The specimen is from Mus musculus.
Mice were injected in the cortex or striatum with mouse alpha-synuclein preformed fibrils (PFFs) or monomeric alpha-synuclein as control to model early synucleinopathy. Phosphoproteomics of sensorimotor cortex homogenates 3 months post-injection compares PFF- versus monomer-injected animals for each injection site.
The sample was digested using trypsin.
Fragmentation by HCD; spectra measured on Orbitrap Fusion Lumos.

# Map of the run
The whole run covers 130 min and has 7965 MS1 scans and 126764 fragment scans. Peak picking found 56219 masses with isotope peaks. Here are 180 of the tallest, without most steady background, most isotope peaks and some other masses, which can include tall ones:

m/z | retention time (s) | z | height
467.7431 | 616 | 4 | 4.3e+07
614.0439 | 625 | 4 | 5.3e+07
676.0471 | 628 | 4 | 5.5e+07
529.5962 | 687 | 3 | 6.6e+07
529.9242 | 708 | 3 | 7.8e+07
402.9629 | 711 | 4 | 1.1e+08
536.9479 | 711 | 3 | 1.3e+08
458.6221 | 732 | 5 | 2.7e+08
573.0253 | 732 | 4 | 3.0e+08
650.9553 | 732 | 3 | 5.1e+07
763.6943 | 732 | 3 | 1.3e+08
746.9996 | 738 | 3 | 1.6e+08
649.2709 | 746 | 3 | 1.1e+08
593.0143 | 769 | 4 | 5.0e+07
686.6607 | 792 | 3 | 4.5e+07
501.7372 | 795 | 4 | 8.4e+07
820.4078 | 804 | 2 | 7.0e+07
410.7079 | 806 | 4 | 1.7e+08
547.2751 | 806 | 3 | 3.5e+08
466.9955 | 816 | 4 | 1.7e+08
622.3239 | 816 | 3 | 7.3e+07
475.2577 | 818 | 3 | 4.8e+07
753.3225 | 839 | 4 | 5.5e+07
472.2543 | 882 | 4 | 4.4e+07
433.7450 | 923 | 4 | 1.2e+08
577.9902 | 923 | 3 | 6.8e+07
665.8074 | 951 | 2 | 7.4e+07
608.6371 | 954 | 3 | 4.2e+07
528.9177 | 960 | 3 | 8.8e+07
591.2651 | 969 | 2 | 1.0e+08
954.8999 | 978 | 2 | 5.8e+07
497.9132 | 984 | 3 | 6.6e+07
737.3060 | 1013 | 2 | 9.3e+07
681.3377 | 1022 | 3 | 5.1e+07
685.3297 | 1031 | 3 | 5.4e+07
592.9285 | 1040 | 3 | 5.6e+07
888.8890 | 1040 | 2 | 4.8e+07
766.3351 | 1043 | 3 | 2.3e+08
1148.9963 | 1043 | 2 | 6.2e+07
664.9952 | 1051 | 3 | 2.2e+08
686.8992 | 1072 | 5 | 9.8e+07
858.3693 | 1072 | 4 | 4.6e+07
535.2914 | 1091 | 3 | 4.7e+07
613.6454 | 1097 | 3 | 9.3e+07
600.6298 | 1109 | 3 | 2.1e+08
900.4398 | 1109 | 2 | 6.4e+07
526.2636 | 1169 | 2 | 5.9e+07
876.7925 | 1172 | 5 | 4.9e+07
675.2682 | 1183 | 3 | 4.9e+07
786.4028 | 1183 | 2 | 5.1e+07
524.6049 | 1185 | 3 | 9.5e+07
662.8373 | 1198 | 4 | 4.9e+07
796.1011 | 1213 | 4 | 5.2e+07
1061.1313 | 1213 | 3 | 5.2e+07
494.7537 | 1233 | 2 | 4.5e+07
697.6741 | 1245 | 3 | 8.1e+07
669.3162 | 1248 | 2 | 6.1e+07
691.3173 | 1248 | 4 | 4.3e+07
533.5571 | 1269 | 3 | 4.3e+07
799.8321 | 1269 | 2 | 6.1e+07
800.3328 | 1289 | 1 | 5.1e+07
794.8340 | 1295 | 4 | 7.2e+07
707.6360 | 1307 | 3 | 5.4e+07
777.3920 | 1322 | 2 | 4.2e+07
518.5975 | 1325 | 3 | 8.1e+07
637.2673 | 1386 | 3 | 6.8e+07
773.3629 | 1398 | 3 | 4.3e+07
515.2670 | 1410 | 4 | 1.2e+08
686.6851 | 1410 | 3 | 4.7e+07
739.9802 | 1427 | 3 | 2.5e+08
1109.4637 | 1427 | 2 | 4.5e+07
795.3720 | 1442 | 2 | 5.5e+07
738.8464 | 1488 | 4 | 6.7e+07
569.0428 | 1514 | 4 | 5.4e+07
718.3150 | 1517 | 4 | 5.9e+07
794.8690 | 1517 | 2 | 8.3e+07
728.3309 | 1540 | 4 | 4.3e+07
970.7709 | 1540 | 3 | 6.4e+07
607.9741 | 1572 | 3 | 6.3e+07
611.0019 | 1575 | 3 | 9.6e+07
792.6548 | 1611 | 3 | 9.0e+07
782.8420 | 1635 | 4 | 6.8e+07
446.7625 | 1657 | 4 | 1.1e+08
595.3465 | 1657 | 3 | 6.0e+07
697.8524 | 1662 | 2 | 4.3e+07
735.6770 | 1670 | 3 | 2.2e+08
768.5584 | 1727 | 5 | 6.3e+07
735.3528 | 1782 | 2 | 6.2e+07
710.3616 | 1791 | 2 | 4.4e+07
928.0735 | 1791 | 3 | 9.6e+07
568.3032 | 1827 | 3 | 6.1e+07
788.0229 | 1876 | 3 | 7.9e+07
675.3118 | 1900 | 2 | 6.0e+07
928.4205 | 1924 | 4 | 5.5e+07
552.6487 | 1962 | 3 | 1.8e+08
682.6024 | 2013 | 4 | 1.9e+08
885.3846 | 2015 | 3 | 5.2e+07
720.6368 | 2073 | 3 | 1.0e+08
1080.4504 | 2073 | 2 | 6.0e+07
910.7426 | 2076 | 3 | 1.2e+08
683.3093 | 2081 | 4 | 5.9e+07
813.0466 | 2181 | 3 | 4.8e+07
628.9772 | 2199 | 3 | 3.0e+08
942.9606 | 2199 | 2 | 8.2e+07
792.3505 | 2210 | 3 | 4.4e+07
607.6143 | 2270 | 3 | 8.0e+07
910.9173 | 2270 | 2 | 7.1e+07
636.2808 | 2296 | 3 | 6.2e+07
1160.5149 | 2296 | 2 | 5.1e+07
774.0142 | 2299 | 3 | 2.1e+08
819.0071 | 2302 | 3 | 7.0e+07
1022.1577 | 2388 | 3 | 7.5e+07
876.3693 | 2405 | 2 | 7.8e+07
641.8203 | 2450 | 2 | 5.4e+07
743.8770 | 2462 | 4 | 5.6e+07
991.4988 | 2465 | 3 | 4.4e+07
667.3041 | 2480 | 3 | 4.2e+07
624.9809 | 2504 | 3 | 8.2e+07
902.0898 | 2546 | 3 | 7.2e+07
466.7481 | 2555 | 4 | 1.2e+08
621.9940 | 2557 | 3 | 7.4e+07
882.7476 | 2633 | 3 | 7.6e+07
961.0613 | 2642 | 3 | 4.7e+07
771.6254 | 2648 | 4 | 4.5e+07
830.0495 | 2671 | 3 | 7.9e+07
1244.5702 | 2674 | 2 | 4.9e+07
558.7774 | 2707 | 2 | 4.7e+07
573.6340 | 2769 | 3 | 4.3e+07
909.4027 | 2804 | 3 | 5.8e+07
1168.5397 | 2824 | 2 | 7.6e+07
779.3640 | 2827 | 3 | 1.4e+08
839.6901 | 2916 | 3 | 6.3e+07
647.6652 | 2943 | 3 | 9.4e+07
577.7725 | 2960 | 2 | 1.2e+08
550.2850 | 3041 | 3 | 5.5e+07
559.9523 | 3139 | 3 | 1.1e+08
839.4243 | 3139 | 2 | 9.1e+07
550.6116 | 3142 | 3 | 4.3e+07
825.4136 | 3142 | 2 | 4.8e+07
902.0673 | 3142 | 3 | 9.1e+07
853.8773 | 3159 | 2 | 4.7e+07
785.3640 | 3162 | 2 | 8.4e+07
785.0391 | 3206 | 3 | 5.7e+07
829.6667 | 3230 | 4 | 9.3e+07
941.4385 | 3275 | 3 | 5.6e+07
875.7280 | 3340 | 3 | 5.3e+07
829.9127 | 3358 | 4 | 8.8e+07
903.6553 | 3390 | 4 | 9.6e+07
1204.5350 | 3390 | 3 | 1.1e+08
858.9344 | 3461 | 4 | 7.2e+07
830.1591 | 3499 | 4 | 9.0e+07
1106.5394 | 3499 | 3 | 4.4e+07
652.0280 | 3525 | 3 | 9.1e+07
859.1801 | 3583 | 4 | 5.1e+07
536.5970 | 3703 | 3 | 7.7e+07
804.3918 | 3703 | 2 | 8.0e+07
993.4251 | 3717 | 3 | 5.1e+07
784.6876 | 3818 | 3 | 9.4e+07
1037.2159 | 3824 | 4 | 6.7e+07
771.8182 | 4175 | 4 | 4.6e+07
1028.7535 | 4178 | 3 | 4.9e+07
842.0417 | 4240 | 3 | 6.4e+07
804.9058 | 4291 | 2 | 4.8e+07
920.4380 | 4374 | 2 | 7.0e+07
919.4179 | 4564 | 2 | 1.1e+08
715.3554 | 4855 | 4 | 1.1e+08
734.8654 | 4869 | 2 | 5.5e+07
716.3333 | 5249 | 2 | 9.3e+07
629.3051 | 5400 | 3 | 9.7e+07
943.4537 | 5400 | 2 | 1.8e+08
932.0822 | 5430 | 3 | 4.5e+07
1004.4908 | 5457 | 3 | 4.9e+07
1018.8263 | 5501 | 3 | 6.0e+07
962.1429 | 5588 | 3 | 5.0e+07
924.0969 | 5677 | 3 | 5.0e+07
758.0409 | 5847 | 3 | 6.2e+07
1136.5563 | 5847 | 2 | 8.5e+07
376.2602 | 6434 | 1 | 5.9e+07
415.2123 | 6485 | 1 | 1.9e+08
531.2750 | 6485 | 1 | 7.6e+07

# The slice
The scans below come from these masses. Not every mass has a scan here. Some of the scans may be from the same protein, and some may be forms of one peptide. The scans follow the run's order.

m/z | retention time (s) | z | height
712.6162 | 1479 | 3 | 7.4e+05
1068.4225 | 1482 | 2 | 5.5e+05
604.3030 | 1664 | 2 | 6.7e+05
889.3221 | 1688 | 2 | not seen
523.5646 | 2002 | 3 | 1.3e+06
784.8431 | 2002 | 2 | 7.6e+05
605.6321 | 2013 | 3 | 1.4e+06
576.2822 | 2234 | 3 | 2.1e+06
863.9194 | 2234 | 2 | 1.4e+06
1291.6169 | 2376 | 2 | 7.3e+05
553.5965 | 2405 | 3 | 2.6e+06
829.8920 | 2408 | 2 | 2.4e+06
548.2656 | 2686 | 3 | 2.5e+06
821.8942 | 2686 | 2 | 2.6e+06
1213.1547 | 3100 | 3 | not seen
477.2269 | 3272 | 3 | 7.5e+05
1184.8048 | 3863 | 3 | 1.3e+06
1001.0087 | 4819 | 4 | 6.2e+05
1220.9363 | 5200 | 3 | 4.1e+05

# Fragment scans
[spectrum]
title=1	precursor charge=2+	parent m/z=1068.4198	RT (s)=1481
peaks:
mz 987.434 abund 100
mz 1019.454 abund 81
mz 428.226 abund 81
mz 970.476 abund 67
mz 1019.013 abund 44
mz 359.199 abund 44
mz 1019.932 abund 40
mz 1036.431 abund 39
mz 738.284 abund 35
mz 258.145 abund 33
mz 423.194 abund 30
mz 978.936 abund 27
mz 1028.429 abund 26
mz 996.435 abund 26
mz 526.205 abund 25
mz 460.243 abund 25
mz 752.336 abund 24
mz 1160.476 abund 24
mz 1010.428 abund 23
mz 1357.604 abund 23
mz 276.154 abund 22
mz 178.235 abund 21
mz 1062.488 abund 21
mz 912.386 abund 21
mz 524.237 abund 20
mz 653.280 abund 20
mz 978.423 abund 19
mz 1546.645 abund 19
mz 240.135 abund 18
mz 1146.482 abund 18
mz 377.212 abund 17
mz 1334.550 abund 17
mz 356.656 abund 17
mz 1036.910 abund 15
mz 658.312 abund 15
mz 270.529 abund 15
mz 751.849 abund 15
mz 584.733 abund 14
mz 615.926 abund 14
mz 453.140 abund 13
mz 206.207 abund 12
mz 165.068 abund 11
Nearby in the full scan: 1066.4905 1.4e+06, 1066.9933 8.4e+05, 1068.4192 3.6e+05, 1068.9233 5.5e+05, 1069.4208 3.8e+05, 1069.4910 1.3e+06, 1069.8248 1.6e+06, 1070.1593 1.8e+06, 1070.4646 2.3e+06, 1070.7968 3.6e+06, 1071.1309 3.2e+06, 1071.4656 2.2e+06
Rank 1: TTRS(+79.97)PDTSAYC(+57.02)YETM(+15.99)EK (fairly confident, 95%)
Fragment assignments: y2+ at 276.154, y3+ at 423.194, y4+ at 524.237, y5+ at 653.280, b3+ at 359.199, b4+ at 526.205, b6+ at 738.284, b10+ at 1160.476, y2-H2O+ at 258.145, y4-CH4SO+ at 460.243, y9-CH4SO+ at 1146.482, y11-CH4SO+ at 1334.550, y13-CH4SO+ at 1546.645, b4-H3PO4+ at 428.226, b10-H3PO4+ at 1062.488

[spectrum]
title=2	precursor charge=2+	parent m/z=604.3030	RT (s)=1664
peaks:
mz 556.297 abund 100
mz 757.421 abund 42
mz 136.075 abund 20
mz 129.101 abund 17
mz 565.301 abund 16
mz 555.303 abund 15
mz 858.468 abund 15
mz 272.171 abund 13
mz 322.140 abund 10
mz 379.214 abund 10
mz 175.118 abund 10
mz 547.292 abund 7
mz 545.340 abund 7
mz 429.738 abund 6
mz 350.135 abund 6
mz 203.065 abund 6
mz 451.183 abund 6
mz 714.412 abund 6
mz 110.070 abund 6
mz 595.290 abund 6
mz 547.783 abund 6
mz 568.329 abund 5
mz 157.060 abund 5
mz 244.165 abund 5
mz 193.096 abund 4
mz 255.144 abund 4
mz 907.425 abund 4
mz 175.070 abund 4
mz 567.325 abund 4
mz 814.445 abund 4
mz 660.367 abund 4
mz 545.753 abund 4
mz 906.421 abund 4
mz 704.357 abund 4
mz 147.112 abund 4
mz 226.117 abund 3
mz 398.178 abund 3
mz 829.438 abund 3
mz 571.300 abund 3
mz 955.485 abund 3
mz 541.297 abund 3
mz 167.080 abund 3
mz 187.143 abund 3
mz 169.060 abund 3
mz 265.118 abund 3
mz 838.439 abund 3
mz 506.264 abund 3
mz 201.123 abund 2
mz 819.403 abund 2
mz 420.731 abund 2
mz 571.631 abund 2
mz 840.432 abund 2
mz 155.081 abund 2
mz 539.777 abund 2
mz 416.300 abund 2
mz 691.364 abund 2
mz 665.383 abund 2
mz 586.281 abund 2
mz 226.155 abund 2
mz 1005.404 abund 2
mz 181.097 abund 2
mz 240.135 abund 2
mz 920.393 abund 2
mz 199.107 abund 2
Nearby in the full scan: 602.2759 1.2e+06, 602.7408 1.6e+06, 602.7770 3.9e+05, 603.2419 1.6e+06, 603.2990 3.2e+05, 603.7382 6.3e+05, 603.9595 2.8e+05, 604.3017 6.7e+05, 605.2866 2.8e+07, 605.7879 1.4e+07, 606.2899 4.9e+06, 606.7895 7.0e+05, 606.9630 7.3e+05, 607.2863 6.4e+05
Rank 1: (+42.01)-SGYTPDEKLR (confident, 99%)
Fragment assignments: y1+ at 175.118, y3+ at 416.300, y4+ at 545.340, y5+ at 660.367, y6+ at 757.421, y6++ at 379.214, y7+ at 858.468, y7++ at 429.738, y9++ at 539.777, b3+ at 350.135, b4+ at 451.183, b8+ at 920.393, y7-H2O++ at 420.731, b2-H2O+ at 169.060, a3+ at 322.140, imm Y at 136.075

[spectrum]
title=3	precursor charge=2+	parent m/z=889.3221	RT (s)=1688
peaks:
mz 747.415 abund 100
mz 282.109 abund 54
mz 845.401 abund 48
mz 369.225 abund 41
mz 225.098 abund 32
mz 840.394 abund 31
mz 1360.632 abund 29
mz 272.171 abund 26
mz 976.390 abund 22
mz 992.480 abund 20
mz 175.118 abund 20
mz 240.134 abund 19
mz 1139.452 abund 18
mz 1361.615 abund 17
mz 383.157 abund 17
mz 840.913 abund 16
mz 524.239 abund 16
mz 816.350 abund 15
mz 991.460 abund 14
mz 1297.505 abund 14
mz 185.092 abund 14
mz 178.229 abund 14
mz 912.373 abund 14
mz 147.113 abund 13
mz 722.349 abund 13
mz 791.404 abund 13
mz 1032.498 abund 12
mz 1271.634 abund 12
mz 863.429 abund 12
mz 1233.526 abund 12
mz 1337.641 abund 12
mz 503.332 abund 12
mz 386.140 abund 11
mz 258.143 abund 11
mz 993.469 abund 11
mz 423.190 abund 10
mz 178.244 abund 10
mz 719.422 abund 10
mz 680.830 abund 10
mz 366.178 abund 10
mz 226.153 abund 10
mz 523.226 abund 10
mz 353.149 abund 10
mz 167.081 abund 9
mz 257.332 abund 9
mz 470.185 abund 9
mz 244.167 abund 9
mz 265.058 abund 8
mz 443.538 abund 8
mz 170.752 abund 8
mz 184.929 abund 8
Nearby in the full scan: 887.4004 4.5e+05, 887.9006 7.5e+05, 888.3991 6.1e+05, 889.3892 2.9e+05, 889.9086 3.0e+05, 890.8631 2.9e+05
Rank 1: S(+79.97)PDTSAYC(+57.02)YETM(+15.99)EK (fairly confident, 95%)
Fragment assignments: y1+ at 147.113, y3+ at 423.190, y4+ at 524.239, y6+ at 816.350, y8+ at 1139.452, y10+ at 1297.505, b2+ at 265.058, y2-H2O+ at 258.143, y7-CH4SO+ at 912.373, b2-H3PO4+ at 167.081, b3-H3PO4+ at 282.109, b4-H3PO4+ at 383.157, b5-H3PO4+ at 470.185

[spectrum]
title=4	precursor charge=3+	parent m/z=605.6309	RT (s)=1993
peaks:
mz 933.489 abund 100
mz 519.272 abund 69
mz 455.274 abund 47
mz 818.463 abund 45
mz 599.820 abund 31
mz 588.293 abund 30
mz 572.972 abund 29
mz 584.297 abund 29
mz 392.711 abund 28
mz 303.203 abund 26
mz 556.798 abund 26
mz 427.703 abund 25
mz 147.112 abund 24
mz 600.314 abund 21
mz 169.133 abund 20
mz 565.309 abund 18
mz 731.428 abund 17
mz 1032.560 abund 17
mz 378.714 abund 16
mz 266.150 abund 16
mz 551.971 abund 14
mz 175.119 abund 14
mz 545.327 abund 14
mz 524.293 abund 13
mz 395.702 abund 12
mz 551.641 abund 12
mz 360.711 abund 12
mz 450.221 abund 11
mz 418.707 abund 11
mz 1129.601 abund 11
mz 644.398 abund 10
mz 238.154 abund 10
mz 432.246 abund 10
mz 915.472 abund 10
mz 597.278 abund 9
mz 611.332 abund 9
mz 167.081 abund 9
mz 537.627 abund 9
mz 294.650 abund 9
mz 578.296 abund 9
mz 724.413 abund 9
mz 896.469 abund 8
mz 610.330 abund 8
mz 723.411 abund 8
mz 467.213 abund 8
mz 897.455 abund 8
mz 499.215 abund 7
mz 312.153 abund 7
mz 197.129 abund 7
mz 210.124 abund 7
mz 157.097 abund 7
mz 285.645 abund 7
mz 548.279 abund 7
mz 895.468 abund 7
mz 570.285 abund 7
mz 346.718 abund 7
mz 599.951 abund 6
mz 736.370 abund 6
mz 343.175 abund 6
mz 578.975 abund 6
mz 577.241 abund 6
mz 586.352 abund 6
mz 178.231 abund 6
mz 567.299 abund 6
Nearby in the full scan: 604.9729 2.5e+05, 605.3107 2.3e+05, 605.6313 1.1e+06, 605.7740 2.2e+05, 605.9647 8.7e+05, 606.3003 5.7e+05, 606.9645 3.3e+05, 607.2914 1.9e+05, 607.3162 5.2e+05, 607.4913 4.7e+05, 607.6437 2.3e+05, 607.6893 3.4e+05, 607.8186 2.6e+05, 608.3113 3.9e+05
Rank 1: RM(+15.99)SKS(+79.97)PVDSSVLEGVK (confident, 98%)
Fragment assignments: y1+ at 147.112, y3+ at 303.203, y4+ at 432.246, y5+ at 545.327, y6+ at 644.398, y7+ at 731.428, y8+ at 818.463, y9+ at 933.489, y10+ at 1032.560, y11+ at 1129.601, y11++ at 565.309, b4+ at 519.272, b8++ at 499.215, y9-H2O+ at 915.472, y11-NH3++ at 556.798, y12-H3PO4++ at 599.820, b4-CH4SO+ at 455.274, b5-H3PO4+ at 588.293, b5-H3PO4++ at 294.650, b6-H3PO4++ at 343.175, b7-H3PO4++ at 392.711, b8-H3PO4++ at 450.221, b10-H2O++ at 577.241, b14-H3PO4++ at 736.370, parent-H3PO4+++ at 572.972, parent-CH4SO+++ at 584.297, parent-NH3+++ at 599.951, int GV at 157.097, int PV-CO at 169.133, int PV at 197.129, int PVD at 312.153

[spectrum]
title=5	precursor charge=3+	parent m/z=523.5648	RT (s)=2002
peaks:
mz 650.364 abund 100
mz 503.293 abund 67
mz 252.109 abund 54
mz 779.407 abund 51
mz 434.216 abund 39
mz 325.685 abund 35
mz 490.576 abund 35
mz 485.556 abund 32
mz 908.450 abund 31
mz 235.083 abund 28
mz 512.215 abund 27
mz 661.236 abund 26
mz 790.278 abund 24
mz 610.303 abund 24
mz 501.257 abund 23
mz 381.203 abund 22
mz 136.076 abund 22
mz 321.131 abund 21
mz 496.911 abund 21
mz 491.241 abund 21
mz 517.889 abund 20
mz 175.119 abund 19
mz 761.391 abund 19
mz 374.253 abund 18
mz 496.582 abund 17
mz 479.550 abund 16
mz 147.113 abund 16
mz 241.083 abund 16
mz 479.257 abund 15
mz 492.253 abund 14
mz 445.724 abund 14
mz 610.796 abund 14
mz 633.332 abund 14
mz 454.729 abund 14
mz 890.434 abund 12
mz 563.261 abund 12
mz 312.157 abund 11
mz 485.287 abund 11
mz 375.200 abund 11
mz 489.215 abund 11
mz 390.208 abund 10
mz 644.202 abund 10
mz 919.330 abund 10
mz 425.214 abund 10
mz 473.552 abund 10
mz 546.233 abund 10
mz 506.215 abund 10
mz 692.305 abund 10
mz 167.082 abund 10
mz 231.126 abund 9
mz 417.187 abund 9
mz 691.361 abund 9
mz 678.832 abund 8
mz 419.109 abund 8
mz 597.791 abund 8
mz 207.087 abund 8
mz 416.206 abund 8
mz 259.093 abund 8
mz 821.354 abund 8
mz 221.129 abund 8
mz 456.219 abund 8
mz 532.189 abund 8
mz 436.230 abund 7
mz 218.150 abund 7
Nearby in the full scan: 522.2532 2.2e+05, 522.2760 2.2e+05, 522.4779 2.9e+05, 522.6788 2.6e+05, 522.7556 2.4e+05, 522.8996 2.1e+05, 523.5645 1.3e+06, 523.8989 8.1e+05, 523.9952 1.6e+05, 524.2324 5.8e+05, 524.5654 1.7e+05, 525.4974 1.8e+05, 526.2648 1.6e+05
Rank 1: NHS(+79.97)LEEEFERAK (confident, 99%)
Fragment assignments: y1+ at 147.113, y2+ at 218.150, y3+ at 374.253, y4+ at 503.293, y5+ at 650.364, y5++ at 325.685, y6+ at 779.407, y6++ at 390.208, y7+ at 908.450, y7++ at 454.729, b2+ at 252.109, b3+ at 419.109, b4+ at 532.189, b5+ at 661.236, b6+ at 790.278, b7+ at 919.330, y4-H2O+ at 485.287, y5-NH3+ at 633.332, y6-H2O+ at 761.391, y6-H2O++ at 381.203, y7-H2O+ at 890.434, y7-H2O++ at 445.724, y10-H3PO4++ at 610.303, y11-H3PO4++ at 678.832, b2-NH3+ at 235.083, b3-H3PO4+ at 321.131, b4-H3PO4+ at 434.216, b5-H3PO4+ at 563.261, b5-NH3+ at 644.202, b6-H3PO4+ at 692.305, b7-H3PO4+ at 821.354, parent-NH3+++ at 517.889, int EE-H2O at 241.083, int EE at 259.093

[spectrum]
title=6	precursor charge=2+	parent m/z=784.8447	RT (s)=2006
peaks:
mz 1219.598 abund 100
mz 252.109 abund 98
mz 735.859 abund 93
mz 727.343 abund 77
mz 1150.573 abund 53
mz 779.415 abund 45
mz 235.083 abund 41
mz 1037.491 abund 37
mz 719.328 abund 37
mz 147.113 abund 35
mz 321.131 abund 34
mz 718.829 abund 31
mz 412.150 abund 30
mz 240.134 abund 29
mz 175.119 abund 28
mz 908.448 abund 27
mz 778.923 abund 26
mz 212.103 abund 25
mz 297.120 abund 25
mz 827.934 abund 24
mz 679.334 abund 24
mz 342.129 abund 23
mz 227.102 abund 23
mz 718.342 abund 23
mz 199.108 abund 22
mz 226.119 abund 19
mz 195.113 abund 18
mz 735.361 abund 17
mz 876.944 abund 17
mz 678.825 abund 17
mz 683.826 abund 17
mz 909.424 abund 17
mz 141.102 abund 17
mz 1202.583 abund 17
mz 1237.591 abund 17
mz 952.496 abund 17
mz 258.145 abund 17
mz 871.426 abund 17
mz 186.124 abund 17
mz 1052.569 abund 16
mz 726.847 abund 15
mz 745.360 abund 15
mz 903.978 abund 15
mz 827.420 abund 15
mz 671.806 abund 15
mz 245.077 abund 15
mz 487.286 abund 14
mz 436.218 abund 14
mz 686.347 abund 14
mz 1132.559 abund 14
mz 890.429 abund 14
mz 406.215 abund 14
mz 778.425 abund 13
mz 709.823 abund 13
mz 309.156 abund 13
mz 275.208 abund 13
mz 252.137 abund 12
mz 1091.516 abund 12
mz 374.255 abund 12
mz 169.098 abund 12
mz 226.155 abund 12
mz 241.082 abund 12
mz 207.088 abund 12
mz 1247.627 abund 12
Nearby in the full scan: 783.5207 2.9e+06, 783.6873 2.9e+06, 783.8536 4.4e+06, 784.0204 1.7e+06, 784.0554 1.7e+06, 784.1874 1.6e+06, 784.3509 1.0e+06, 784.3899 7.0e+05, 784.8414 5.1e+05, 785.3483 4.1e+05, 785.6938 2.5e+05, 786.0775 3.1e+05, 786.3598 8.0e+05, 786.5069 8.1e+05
Same neutral mass as scan 5, at another charge and at about the same time. Recurring here: scan 5's b2+, y1+, y3+, y6+ and y7+.
Rank 1: NHS(+79.97)LEEEFERAK (confident, 99%)
Fragment assignments: y1+ at 147.113, y3+ at 374.255, y6+ at 779.415, y7+ at 908.448, y8+ at 1037.491, y9+ at 1150.573, b2+ at 252.109, y7-H2O+ at 890.429, y9-H2O+ at 1132.559, y10-H3PO4+ at 1219.598, y11-H3PO4++ at 678.825, b2-NH3+ at 235.083, b3-H3PO4+ at 321.131, parent-H3PO4++ at 735.859

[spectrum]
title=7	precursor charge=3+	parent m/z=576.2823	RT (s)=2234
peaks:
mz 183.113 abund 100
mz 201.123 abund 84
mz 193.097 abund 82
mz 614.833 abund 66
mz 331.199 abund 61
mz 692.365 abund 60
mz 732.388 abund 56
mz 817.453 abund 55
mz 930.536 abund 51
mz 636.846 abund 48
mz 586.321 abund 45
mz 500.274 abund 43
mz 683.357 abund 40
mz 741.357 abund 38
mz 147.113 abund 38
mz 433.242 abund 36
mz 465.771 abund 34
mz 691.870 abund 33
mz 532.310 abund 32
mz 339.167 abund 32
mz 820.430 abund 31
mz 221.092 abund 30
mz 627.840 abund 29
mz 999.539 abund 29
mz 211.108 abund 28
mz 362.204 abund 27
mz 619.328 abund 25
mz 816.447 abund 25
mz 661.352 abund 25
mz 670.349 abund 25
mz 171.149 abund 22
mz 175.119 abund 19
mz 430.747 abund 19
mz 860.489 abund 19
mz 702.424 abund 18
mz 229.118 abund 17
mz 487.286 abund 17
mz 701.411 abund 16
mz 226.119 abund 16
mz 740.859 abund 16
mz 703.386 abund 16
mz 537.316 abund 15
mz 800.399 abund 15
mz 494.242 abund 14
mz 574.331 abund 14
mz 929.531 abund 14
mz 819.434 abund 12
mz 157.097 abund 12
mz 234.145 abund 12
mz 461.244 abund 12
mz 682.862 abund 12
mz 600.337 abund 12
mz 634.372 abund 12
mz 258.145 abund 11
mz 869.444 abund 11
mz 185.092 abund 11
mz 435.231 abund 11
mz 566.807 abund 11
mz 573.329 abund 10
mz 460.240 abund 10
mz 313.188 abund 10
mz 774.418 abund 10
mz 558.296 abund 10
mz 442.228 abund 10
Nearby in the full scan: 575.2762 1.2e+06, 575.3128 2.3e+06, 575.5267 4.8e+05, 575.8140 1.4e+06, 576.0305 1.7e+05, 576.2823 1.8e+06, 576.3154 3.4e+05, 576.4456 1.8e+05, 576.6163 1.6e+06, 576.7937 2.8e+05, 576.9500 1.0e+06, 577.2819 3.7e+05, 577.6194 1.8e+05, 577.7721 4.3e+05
Rank 1: EVQTS(+79.97)ELKAEVASQK (fairly confident, 95%)
Fragment assignments: y1+ at 147.113, y3+ at 362.204, y4+ at 433.242, y5+ at 532.310, y6+ at 661.352, y7+ at 732.388, y8+ at 860.489, y8++ at 430.747, y9++ at 487.286, b2+ at 229.118, y2-NH3+ at 258.145, y11-H3PO4++ at 586.321, y12-H3PO4++ at 636.846, y13-H2O++ at 740.859, b2-H2O+ at 211.108, b3-H2O+ at 339.167, a2+ at 201.123
Likely interfering peptide: GYLDKLEPSK, 2+, precursor 575.31. Ions: b2+ at 221.092, y2+ at 234.145, y3+ at 331.199, y4+ at 460.240, y5+ at 573.329, y7+ at 816.447, y8+ at 929.531

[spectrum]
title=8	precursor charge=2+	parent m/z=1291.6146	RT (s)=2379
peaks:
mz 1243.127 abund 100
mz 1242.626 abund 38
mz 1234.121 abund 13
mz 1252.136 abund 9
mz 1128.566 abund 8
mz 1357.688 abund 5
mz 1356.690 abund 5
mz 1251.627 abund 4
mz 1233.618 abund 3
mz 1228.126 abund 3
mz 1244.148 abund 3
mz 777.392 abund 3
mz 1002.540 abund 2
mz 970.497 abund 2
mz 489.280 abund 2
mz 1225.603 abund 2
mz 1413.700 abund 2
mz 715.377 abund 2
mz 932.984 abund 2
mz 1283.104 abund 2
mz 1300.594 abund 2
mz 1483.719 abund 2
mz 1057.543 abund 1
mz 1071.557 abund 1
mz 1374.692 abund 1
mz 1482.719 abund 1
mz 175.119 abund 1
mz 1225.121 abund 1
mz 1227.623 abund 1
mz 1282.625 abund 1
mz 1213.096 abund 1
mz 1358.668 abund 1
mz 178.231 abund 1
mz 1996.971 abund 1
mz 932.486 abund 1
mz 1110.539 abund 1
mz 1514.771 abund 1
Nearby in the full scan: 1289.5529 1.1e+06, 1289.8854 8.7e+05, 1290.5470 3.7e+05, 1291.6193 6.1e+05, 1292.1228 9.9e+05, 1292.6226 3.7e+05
Rank 1: GIYASERPKS(+79.97)LGDASPSAPESVGAR (fairly confident, 90%)
Fragment assignments: y1+ at 175.119, y5+ at 489.280, y7+ at 715.377, y10+ at 970.497, y12+ at 1128.566, y15+ at 1413.700, b7+ at 777.392, b9+ at 1002.540, b11+ at 1282.625, y16-H3PO4+ at 1482.719, y19-H3PO4++ at 932.486, b10-H3PO4+ at 1071.557, b13-H3PO4+ at 1356.690, b15-H3PO4+ at 1514.771, parent-H3PO4++ at 1242.626, parent-NH3++ at 1283.104, y19-H3PO4++ 13C at 932.984, parent-H3PO4++ 13C at 1243.127, b13-H3PO4+ 13C at 1357.688, y16-H3PO4+ 13C at 1483.719

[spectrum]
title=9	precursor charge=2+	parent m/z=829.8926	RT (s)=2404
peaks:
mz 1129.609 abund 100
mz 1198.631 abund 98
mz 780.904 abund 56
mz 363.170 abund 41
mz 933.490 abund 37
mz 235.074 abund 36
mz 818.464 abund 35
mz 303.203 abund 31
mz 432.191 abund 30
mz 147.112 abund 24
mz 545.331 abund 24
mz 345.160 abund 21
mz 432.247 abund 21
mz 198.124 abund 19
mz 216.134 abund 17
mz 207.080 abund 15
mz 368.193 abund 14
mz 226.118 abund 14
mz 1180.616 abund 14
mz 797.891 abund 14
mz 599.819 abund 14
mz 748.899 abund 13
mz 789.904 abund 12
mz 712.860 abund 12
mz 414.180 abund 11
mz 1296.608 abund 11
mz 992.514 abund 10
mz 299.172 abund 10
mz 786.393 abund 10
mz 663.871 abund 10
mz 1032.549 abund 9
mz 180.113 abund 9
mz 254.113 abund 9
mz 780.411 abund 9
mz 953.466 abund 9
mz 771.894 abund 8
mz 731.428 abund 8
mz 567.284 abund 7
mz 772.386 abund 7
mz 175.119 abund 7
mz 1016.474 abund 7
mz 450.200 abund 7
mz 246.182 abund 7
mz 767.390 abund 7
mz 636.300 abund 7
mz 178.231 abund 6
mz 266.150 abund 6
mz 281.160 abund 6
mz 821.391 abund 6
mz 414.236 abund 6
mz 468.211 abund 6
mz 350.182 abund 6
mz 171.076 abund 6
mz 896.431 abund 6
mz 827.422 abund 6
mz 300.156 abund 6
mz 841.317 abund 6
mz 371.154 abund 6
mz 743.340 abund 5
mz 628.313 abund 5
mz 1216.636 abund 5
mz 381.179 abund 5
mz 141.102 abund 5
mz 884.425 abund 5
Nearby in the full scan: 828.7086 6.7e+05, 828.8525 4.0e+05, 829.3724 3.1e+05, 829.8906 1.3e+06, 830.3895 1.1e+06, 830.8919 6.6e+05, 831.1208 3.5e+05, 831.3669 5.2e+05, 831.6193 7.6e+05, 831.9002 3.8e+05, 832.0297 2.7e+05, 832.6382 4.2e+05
Relative to scan 4, the neutral mass is about 156.10 Da lighter. The peaks in common include that scan's y3+, y4+, y5+, y7+, y8+, y9+, y10+ and y11+. Shifted by that mass: scan 4's b4+ to 363.170 (b3+ here).
Rank 1: M(+15.99)SKS(+79.97)PVDSSVLEGVK (confident, 99%)
Fragment assignments: y1+ at 147.112, y2+ at 246.182, y3+ at 303.203, y4+ at 432.247, y5+ at 545.331, y7+ at 731.428, y8+ at 818.464, y9+ at 933.490, y10+ at 1032.549, y11+ at 1129.609, y12+ at 1296.608, y13++ at 712.860, b2+ at 235.074, b3+ at 363.170, b7+ at 841.317, y4-H2O+ at 414.236, y12-H3PO4+ at 1198.631, y12-H3PO4++ at 599.819, y13-H3PO4++ at 663.871, b2-CH4SO+ at 171.076, b3-CH4SO+ at 299.172, b3-H2O+ at 345.160, b4-H3PO4+ at 432.191, b6-H3PO4+ at 628.313, b7-H3PO4+ at 743.340, b10-H3PO4+ at 1016.474, a2+ at 207.080, parent-H3PO4++ at 780.904, parent-CH4SO++ at 797.891, int SK-H2O at 198.124, int SK at 216.134, int LEG at 300.156

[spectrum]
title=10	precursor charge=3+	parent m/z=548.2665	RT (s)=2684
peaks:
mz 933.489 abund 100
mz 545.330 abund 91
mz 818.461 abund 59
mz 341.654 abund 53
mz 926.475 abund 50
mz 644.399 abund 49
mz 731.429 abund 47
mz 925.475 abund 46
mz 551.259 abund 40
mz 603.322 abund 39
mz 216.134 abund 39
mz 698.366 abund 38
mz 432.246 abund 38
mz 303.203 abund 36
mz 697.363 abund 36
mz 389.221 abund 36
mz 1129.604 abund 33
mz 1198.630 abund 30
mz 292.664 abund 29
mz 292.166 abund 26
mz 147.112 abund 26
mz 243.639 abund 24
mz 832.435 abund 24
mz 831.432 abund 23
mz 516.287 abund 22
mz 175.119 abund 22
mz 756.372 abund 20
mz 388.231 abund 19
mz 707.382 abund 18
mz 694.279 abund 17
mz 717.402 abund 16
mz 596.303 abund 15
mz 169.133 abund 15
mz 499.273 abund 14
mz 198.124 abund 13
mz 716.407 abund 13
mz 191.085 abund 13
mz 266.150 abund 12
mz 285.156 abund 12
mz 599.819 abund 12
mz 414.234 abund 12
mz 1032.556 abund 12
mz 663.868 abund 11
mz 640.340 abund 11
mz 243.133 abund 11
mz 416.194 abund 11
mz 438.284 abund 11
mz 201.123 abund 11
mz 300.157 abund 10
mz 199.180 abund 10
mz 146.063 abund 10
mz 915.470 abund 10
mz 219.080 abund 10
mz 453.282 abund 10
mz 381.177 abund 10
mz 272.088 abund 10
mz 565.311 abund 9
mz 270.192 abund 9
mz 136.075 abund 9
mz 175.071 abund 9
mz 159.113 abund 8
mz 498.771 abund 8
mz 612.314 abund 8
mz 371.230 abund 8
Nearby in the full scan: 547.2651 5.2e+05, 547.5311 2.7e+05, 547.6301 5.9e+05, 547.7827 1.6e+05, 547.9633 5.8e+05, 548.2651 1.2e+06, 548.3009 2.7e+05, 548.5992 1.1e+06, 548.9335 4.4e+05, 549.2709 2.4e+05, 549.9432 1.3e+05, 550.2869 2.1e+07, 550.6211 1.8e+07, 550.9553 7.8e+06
Relative to scan 9, this peptide measures about 15.99 Da lighter. The peaks in common include that scan's y3+, y4+, y5+, y7+, y8+, y9+, y10+ and y11+. Shifted by that mass: that scan's b2+ to 219.080.
Rank 1: MSKS(+79.97)PVDSSVLEGVK (confident, 98%)
Fragment assignments: y1+ at 147.112, y3+ at 303.203, y4+ at 432.246, y5+ at 545.330, y6+ at 644.399, y7+ at 731.429, y8+ at 818.461, y9+ at 933.489, y10+ at 1032.556, y11+ at 1129.604, y11++ at 565.311, y14++ at 756.372, b2+ at 219.080, y4-H2O+ at 414.234, y9-H2O+ at 915.470, y12-H3PO4+ at 1198.630, y12-H3PO4++ at 599.819, y13-H3PO4++ at 663.868, y14-H3PO4++ at 707.382, b4-H3PO4+ at 416.194, b6-H3PO4+ at 612.314, a2+ at 191.085, int SS at 175.071, int SK-H2O at 198.124, int SK at 216.134, int LE at 243.133, int LEG at 300.157

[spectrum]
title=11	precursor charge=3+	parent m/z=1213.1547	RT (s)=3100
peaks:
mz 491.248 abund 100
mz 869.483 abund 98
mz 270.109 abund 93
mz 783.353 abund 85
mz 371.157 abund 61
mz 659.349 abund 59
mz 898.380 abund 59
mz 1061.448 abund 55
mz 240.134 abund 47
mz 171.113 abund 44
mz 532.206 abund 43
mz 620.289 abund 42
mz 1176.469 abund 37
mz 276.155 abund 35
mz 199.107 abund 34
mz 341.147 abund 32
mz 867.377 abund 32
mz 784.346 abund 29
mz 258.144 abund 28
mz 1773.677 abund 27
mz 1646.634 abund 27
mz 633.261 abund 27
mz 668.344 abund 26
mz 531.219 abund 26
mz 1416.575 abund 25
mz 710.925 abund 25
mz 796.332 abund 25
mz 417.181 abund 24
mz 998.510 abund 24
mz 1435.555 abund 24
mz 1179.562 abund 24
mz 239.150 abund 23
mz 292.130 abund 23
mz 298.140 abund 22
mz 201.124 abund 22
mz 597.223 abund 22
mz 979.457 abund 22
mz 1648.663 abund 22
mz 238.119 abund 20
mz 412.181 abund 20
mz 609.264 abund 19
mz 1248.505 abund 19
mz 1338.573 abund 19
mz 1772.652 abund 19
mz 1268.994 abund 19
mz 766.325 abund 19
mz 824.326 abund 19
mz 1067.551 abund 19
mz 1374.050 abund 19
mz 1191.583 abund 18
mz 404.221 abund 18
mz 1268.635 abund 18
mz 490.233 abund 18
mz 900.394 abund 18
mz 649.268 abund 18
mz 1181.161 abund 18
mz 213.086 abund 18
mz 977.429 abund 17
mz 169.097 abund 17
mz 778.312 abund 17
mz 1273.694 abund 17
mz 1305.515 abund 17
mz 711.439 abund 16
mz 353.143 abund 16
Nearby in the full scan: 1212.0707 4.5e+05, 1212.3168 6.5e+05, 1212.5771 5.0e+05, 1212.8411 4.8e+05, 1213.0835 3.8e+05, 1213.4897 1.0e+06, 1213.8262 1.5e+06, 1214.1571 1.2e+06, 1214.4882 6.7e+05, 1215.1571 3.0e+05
Rank 1: TPGDFNYAYQKPENAAGS(+79.97)PDEEDYDYESQEK (fairly confident, 85%)
Fragment assignments: y2+ at 276.155, y4+ at 491.248, y5+ at 620.289, y6+ at 783.353, y7+ at 898.380, y8+ at 1061.448, y8++ at 531.219, y9+ at 1176.469, y10+ at 1305.515, y13+ at 1646.634, b2+ at 199.107, b4+ at 371.157, y2-H2O+ at 258.144, y6-NH3+ at 766.325, b3-H2O+ at 238.119, b4-H2O+ at 353.143, b7-NH3+ at 778.312, a2+ at 171.113, int PGD at 270.109, int PEN at 341.147, int PENA at 412.181

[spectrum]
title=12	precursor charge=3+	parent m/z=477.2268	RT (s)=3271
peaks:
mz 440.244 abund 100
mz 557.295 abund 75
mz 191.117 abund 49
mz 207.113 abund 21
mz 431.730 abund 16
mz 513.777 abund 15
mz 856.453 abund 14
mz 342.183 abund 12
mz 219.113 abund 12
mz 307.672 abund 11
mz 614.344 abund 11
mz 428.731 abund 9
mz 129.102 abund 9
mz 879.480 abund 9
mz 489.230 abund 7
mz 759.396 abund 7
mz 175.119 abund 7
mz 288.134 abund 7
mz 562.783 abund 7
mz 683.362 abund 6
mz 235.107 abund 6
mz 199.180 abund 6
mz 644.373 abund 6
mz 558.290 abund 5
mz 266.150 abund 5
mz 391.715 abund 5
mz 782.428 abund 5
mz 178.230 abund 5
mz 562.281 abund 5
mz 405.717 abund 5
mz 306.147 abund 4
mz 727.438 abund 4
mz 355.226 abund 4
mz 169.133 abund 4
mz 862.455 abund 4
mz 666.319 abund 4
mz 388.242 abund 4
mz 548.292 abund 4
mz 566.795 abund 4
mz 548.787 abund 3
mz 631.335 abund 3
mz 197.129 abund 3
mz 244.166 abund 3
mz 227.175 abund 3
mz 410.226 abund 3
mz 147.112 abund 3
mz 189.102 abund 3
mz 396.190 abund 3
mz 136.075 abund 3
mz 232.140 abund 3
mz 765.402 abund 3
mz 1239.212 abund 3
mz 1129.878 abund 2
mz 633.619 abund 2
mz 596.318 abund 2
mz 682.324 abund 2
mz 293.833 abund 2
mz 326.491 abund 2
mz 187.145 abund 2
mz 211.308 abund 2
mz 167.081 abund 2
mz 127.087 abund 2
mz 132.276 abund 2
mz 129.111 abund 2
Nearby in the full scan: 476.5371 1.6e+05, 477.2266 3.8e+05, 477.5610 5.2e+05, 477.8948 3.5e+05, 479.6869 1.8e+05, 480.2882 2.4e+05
Rank 1: AFSFPVS(+79.97)PERGR (confident, 99%)
Fragment assignments: y1+ at 175.119, y2+ at 232.140, y3+ at 388.242, y5+ at 614.344, y5++ at 307.672, y8++ at 489.230, b2+ at 219.113, b3+ at 306.147, y5-H2O+ at 596.318, y6-H3PO4+ at 683.362, y6-H3PO4++ at 342.183, y7-H3PO4+ at 782.428, y7-H3PO4++ at 391.715, y8-H3PO4+ at 879.480, y8-H3PO4++ at 440.244, y9-H3PO4++ at 513.777, y10-H3PO4++ at 557.295, b3-H2O+ at 288.134, a2+ at 191.117, int PV-CO at 169.133, int PV at 197.129, int FS-CO at 207.113, int FS at 235.107

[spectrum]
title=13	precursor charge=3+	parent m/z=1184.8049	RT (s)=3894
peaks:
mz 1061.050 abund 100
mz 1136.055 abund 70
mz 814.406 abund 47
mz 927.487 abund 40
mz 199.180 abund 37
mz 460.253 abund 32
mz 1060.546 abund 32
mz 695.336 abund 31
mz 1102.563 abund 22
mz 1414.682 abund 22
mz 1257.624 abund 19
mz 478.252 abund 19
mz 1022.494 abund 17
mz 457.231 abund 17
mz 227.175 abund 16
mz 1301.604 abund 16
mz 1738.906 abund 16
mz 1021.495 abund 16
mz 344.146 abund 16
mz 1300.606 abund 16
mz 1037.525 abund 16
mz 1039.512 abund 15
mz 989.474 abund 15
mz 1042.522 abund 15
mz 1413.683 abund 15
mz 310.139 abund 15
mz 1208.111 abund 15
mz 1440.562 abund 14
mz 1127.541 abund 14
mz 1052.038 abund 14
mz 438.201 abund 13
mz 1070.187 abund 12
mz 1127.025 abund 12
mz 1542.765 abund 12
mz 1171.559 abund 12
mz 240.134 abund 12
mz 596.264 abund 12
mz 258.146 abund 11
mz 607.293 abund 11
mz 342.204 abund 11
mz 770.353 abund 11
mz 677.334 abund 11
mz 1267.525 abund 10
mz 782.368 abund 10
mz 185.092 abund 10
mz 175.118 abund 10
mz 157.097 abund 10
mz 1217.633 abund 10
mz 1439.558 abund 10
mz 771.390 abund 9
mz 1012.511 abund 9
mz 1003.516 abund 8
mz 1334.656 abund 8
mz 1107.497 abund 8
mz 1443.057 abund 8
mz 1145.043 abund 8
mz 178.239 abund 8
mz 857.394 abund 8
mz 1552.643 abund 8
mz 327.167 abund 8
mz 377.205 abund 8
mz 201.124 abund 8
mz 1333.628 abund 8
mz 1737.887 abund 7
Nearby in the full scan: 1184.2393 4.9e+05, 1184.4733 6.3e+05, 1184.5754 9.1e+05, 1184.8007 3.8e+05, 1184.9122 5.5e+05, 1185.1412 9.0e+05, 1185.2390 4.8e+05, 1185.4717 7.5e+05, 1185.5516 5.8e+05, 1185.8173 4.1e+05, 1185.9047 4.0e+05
Rank 1: LLDDISNGY(+79.97)DDTEDGGHTLGDC(+57.02)SYSYETTEK with an M+2 precursor (tentative, 40%); or LLDDISNGYDDTEDGGHT(+79.97)LGDC(+57.02)SYSYETTEK with an M+2 precursor (doubtful, 20%); or LLDDISN(+0.98)GY(+79.97)DDTEDGGHTLGDC(+57.02)SYSYETTEK with an M+1 precursor (doubtful, 20%); or LLDDISNGYDDT(+79.97)EDGGHTLGDC(+57.02)SYSYETTEK with an M+2 precursor (doubtful, 10%)
Fragment assignments for the first candidate: y3+ at 377.205, y4+ at 478.252, y5+ at 607.293, y6+ at 770.353, y7+ at 857.394, y9+ at 1107.497, y10+ at 1267.525, y12+ at 1439.558, y13+ at 1552.643, b2+ at 227.175, b3+ at 342.204, b4+ at 457.231, b7+ at 771.390, y2-H2O+ at 258.146, a2+ at 199.180, y12+ 13C at 1440.562

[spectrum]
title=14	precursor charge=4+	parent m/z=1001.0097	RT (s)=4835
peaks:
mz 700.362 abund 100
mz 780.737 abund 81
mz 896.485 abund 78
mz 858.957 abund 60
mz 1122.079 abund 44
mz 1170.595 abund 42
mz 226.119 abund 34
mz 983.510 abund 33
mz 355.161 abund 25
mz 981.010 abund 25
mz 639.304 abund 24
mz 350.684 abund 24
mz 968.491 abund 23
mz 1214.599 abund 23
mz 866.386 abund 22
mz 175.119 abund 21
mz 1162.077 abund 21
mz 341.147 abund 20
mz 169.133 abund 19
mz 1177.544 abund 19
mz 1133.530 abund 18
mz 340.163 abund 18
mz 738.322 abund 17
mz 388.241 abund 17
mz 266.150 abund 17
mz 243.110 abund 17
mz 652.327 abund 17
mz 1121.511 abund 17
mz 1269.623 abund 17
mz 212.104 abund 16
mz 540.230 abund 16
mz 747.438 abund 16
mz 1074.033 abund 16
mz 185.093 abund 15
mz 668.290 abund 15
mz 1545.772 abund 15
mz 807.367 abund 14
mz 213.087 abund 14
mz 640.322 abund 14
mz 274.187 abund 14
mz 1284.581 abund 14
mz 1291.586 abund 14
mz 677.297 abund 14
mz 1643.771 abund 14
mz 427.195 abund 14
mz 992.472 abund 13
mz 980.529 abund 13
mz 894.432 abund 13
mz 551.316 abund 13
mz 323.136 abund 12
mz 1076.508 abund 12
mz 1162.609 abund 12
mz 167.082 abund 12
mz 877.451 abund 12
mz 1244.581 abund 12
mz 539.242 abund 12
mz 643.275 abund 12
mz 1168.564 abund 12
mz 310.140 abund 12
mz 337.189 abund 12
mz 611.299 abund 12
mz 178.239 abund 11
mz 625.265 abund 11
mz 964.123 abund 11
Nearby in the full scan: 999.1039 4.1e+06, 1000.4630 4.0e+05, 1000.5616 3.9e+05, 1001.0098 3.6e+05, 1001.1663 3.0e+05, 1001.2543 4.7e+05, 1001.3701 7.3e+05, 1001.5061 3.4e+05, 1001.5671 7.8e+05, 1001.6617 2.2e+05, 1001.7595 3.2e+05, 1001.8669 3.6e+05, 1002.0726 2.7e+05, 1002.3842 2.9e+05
Rank 1: VSRS(+79.97)LDGAPIGVVDQSPPGEGSVPGPGVISYTTIQDGRR (tentative, 45%); or VS(+79.97)RSLDGAPIGVVDQSPPGEGSVPGPGVISYTTIQDGRR (tentative, 45%)
These differ only in where the modification sits.
Fragment assignments for the first candidate: y1+ at 175.119, y3+ at 388.241, y16++ at 858.957, y19++ at 980.529, y22++ at 1122.079, y23++ at 1170.595, y23+++ at 780.737, b6+ at 738.322, b8+ at 866.386, b10+ at 1076.508, b11+ at 1133.530, y14-NH3+ at 1545.772, y23-NH3++ at 1162.077, y25-NH3++ at 1269.623, b12-H2O+ at 1214.599, b16-H2O+ at 1643.771, int GPG at 212.104, int GAP at 226.119, int DGAP at 341.147

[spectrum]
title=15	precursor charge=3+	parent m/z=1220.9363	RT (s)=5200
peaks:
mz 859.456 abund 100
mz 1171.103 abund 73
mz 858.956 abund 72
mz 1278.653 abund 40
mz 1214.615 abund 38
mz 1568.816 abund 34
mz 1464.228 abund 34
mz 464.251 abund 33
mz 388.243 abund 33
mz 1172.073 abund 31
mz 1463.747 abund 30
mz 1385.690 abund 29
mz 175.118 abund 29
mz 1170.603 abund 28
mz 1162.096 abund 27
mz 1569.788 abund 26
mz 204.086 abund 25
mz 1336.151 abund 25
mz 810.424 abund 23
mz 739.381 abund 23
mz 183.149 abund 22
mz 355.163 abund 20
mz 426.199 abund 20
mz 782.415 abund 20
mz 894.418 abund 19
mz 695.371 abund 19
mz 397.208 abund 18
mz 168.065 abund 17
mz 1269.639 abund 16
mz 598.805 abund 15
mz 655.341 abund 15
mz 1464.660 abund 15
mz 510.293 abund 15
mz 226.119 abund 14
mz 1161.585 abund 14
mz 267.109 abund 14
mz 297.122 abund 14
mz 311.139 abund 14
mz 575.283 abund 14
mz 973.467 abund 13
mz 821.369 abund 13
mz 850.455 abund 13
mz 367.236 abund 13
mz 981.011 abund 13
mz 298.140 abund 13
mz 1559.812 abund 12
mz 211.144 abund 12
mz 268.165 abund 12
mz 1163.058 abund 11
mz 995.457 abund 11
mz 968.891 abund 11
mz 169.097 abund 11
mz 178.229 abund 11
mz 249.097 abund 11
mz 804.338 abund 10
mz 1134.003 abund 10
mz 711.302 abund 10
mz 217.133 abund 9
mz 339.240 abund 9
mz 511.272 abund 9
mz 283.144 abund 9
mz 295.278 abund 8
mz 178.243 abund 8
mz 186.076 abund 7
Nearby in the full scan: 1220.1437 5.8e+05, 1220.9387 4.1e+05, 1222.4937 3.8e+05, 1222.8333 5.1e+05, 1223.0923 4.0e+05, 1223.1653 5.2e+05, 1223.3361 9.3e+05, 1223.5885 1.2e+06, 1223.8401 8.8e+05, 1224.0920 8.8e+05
Rank 1: S(+79.97)LDGAPIGVVDQSPPGEGSVPGPGVISYTTIQDGRR with an M+2 precursor (leaning, 70%); or SLDGAPIGVVDQS(+79.97)PPGEGSVPGPGVISYTTIQDGRR with an M+2 precursor (doubtful, 10%); or SLDGAPIGVVDQS(+79.97)PPGEGSVPGPGVISYTTIQ(+0.98)DGRR with an M+1 precursor (doubtful, 5%)
Fragment assignments for the first candidate: y1+ at 175.118, y3+ at 388.243, y10++ at 598.805, y11++ at 655.341, y15++ at 810.424, y16++ at 858.956, y23++ at 1170.603, y23-H2O++ at 1161.585, y23-NH3++ at 1162.096, y25-NH3++ at 1269.639, y31-NH3++ at 1559.812, b3-H3PO4+ at 298.140, b4-H3PO4+ at 355.163, b5-H3PO4+ at 426.199, int GAP at 226.119, int PIG at 268.165, int PIGV at 367.236, y16++ 13C at 859.456, y23++ 13C at 1171.103

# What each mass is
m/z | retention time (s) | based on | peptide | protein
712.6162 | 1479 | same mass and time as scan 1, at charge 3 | TTRS(+79.97)PDTSAYC(+57.02)YETM(+15.99)EK | Map1b
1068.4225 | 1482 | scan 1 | TTRS(+79.97)PDTSAYC(+57.02)YETM(+15.99)EK | Map1b
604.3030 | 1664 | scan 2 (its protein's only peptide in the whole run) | (+42.01)-SGYTPDEKLR | Ndufb6 (rests on one peptide)
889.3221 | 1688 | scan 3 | S(+79.97)PDTSAYC(+57.02)YETM(+15.99)EK | Map1b
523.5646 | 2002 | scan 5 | NHS(+79.97)LEEEFERAK | Pex5l
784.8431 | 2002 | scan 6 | NHS(+79.97)LEEEFERAK | Pex5l
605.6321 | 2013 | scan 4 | RM(+15.99)SKS(+79.97)PVDSSVLEGVK | Pex5l
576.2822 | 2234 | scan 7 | EVQTS(+79.97)ELKAEVASQK | Epb41l2
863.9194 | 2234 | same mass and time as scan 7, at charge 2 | EVQTS(+79.97)ELKAEVASQK | Epb41l2
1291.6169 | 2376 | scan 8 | GIYASERPKS(+79.97)LGDASPSAPESVGAR | Dact3
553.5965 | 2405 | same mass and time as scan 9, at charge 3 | M(+15.99)SKS(+79.97)PVDSSVLEGVK | Pex5l
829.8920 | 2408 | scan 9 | M(+15.99)SKS(+79.97)PVDSSVLEGVK | Pex5l
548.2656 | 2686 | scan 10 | MSKS(+79.97)PVDSSVLEGVK | Pex5l
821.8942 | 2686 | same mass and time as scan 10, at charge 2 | MSKS(+79.97)PVDSSVLEGVK | Pex5l
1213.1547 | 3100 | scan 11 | TPGDFNYAYQKPENAAGS(+79.97)PDEEDYDYESQEK | Map1b
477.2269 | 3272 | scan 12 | AFSFPVS(+79.97)PERGR | Dact3
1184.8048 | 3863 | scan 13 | LLDDISNGY(+79.97)DDTEDGGHTLGDC(+57.02)SYSYETTEK with an M+2 precursor (modification uncertain) | Map1b
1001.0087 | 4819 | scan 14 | VSRS(+79.97)LDGAPIGVVDQSPPGEGSVPGPGVISYTTIQDGRR (site uncertain) | Epb41l2
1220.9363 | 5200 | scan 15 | S(+79.97)LDGAPIGVVDQSPPGEGSVPGPGVISYTTIQDGRR with an M+2 precursor (modification uncertain) | Epb41l2

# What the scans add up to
- Scans 1, 3, 11 and 13: 4 peptides of Microtubule-associated protein 1B (Map1b, P14873). These scans cover residues 1860-1890, 1979-2009 and 2027-2043 of its 2464 residues.
- Scans 4, 5, 6, 9 and 10: 3 peptides of PEX5-related protein (Pex5l, Q8C437). These scans cover residues 200-211 and 384-399 of its 567 residues.
- Scans 7, 14 and 15: 3 peptides of Band 4.1-like protein 2 (Epb41l2, O70318). These scans cover residues 189-203 and 540-578 of its 988 residues.
- Scans 8 and 12: 2 peptides of Dapper homolog 3 (Dact3, Q0PHV7). These scans cover residues 4-15 and 156-180 of its 610 residues.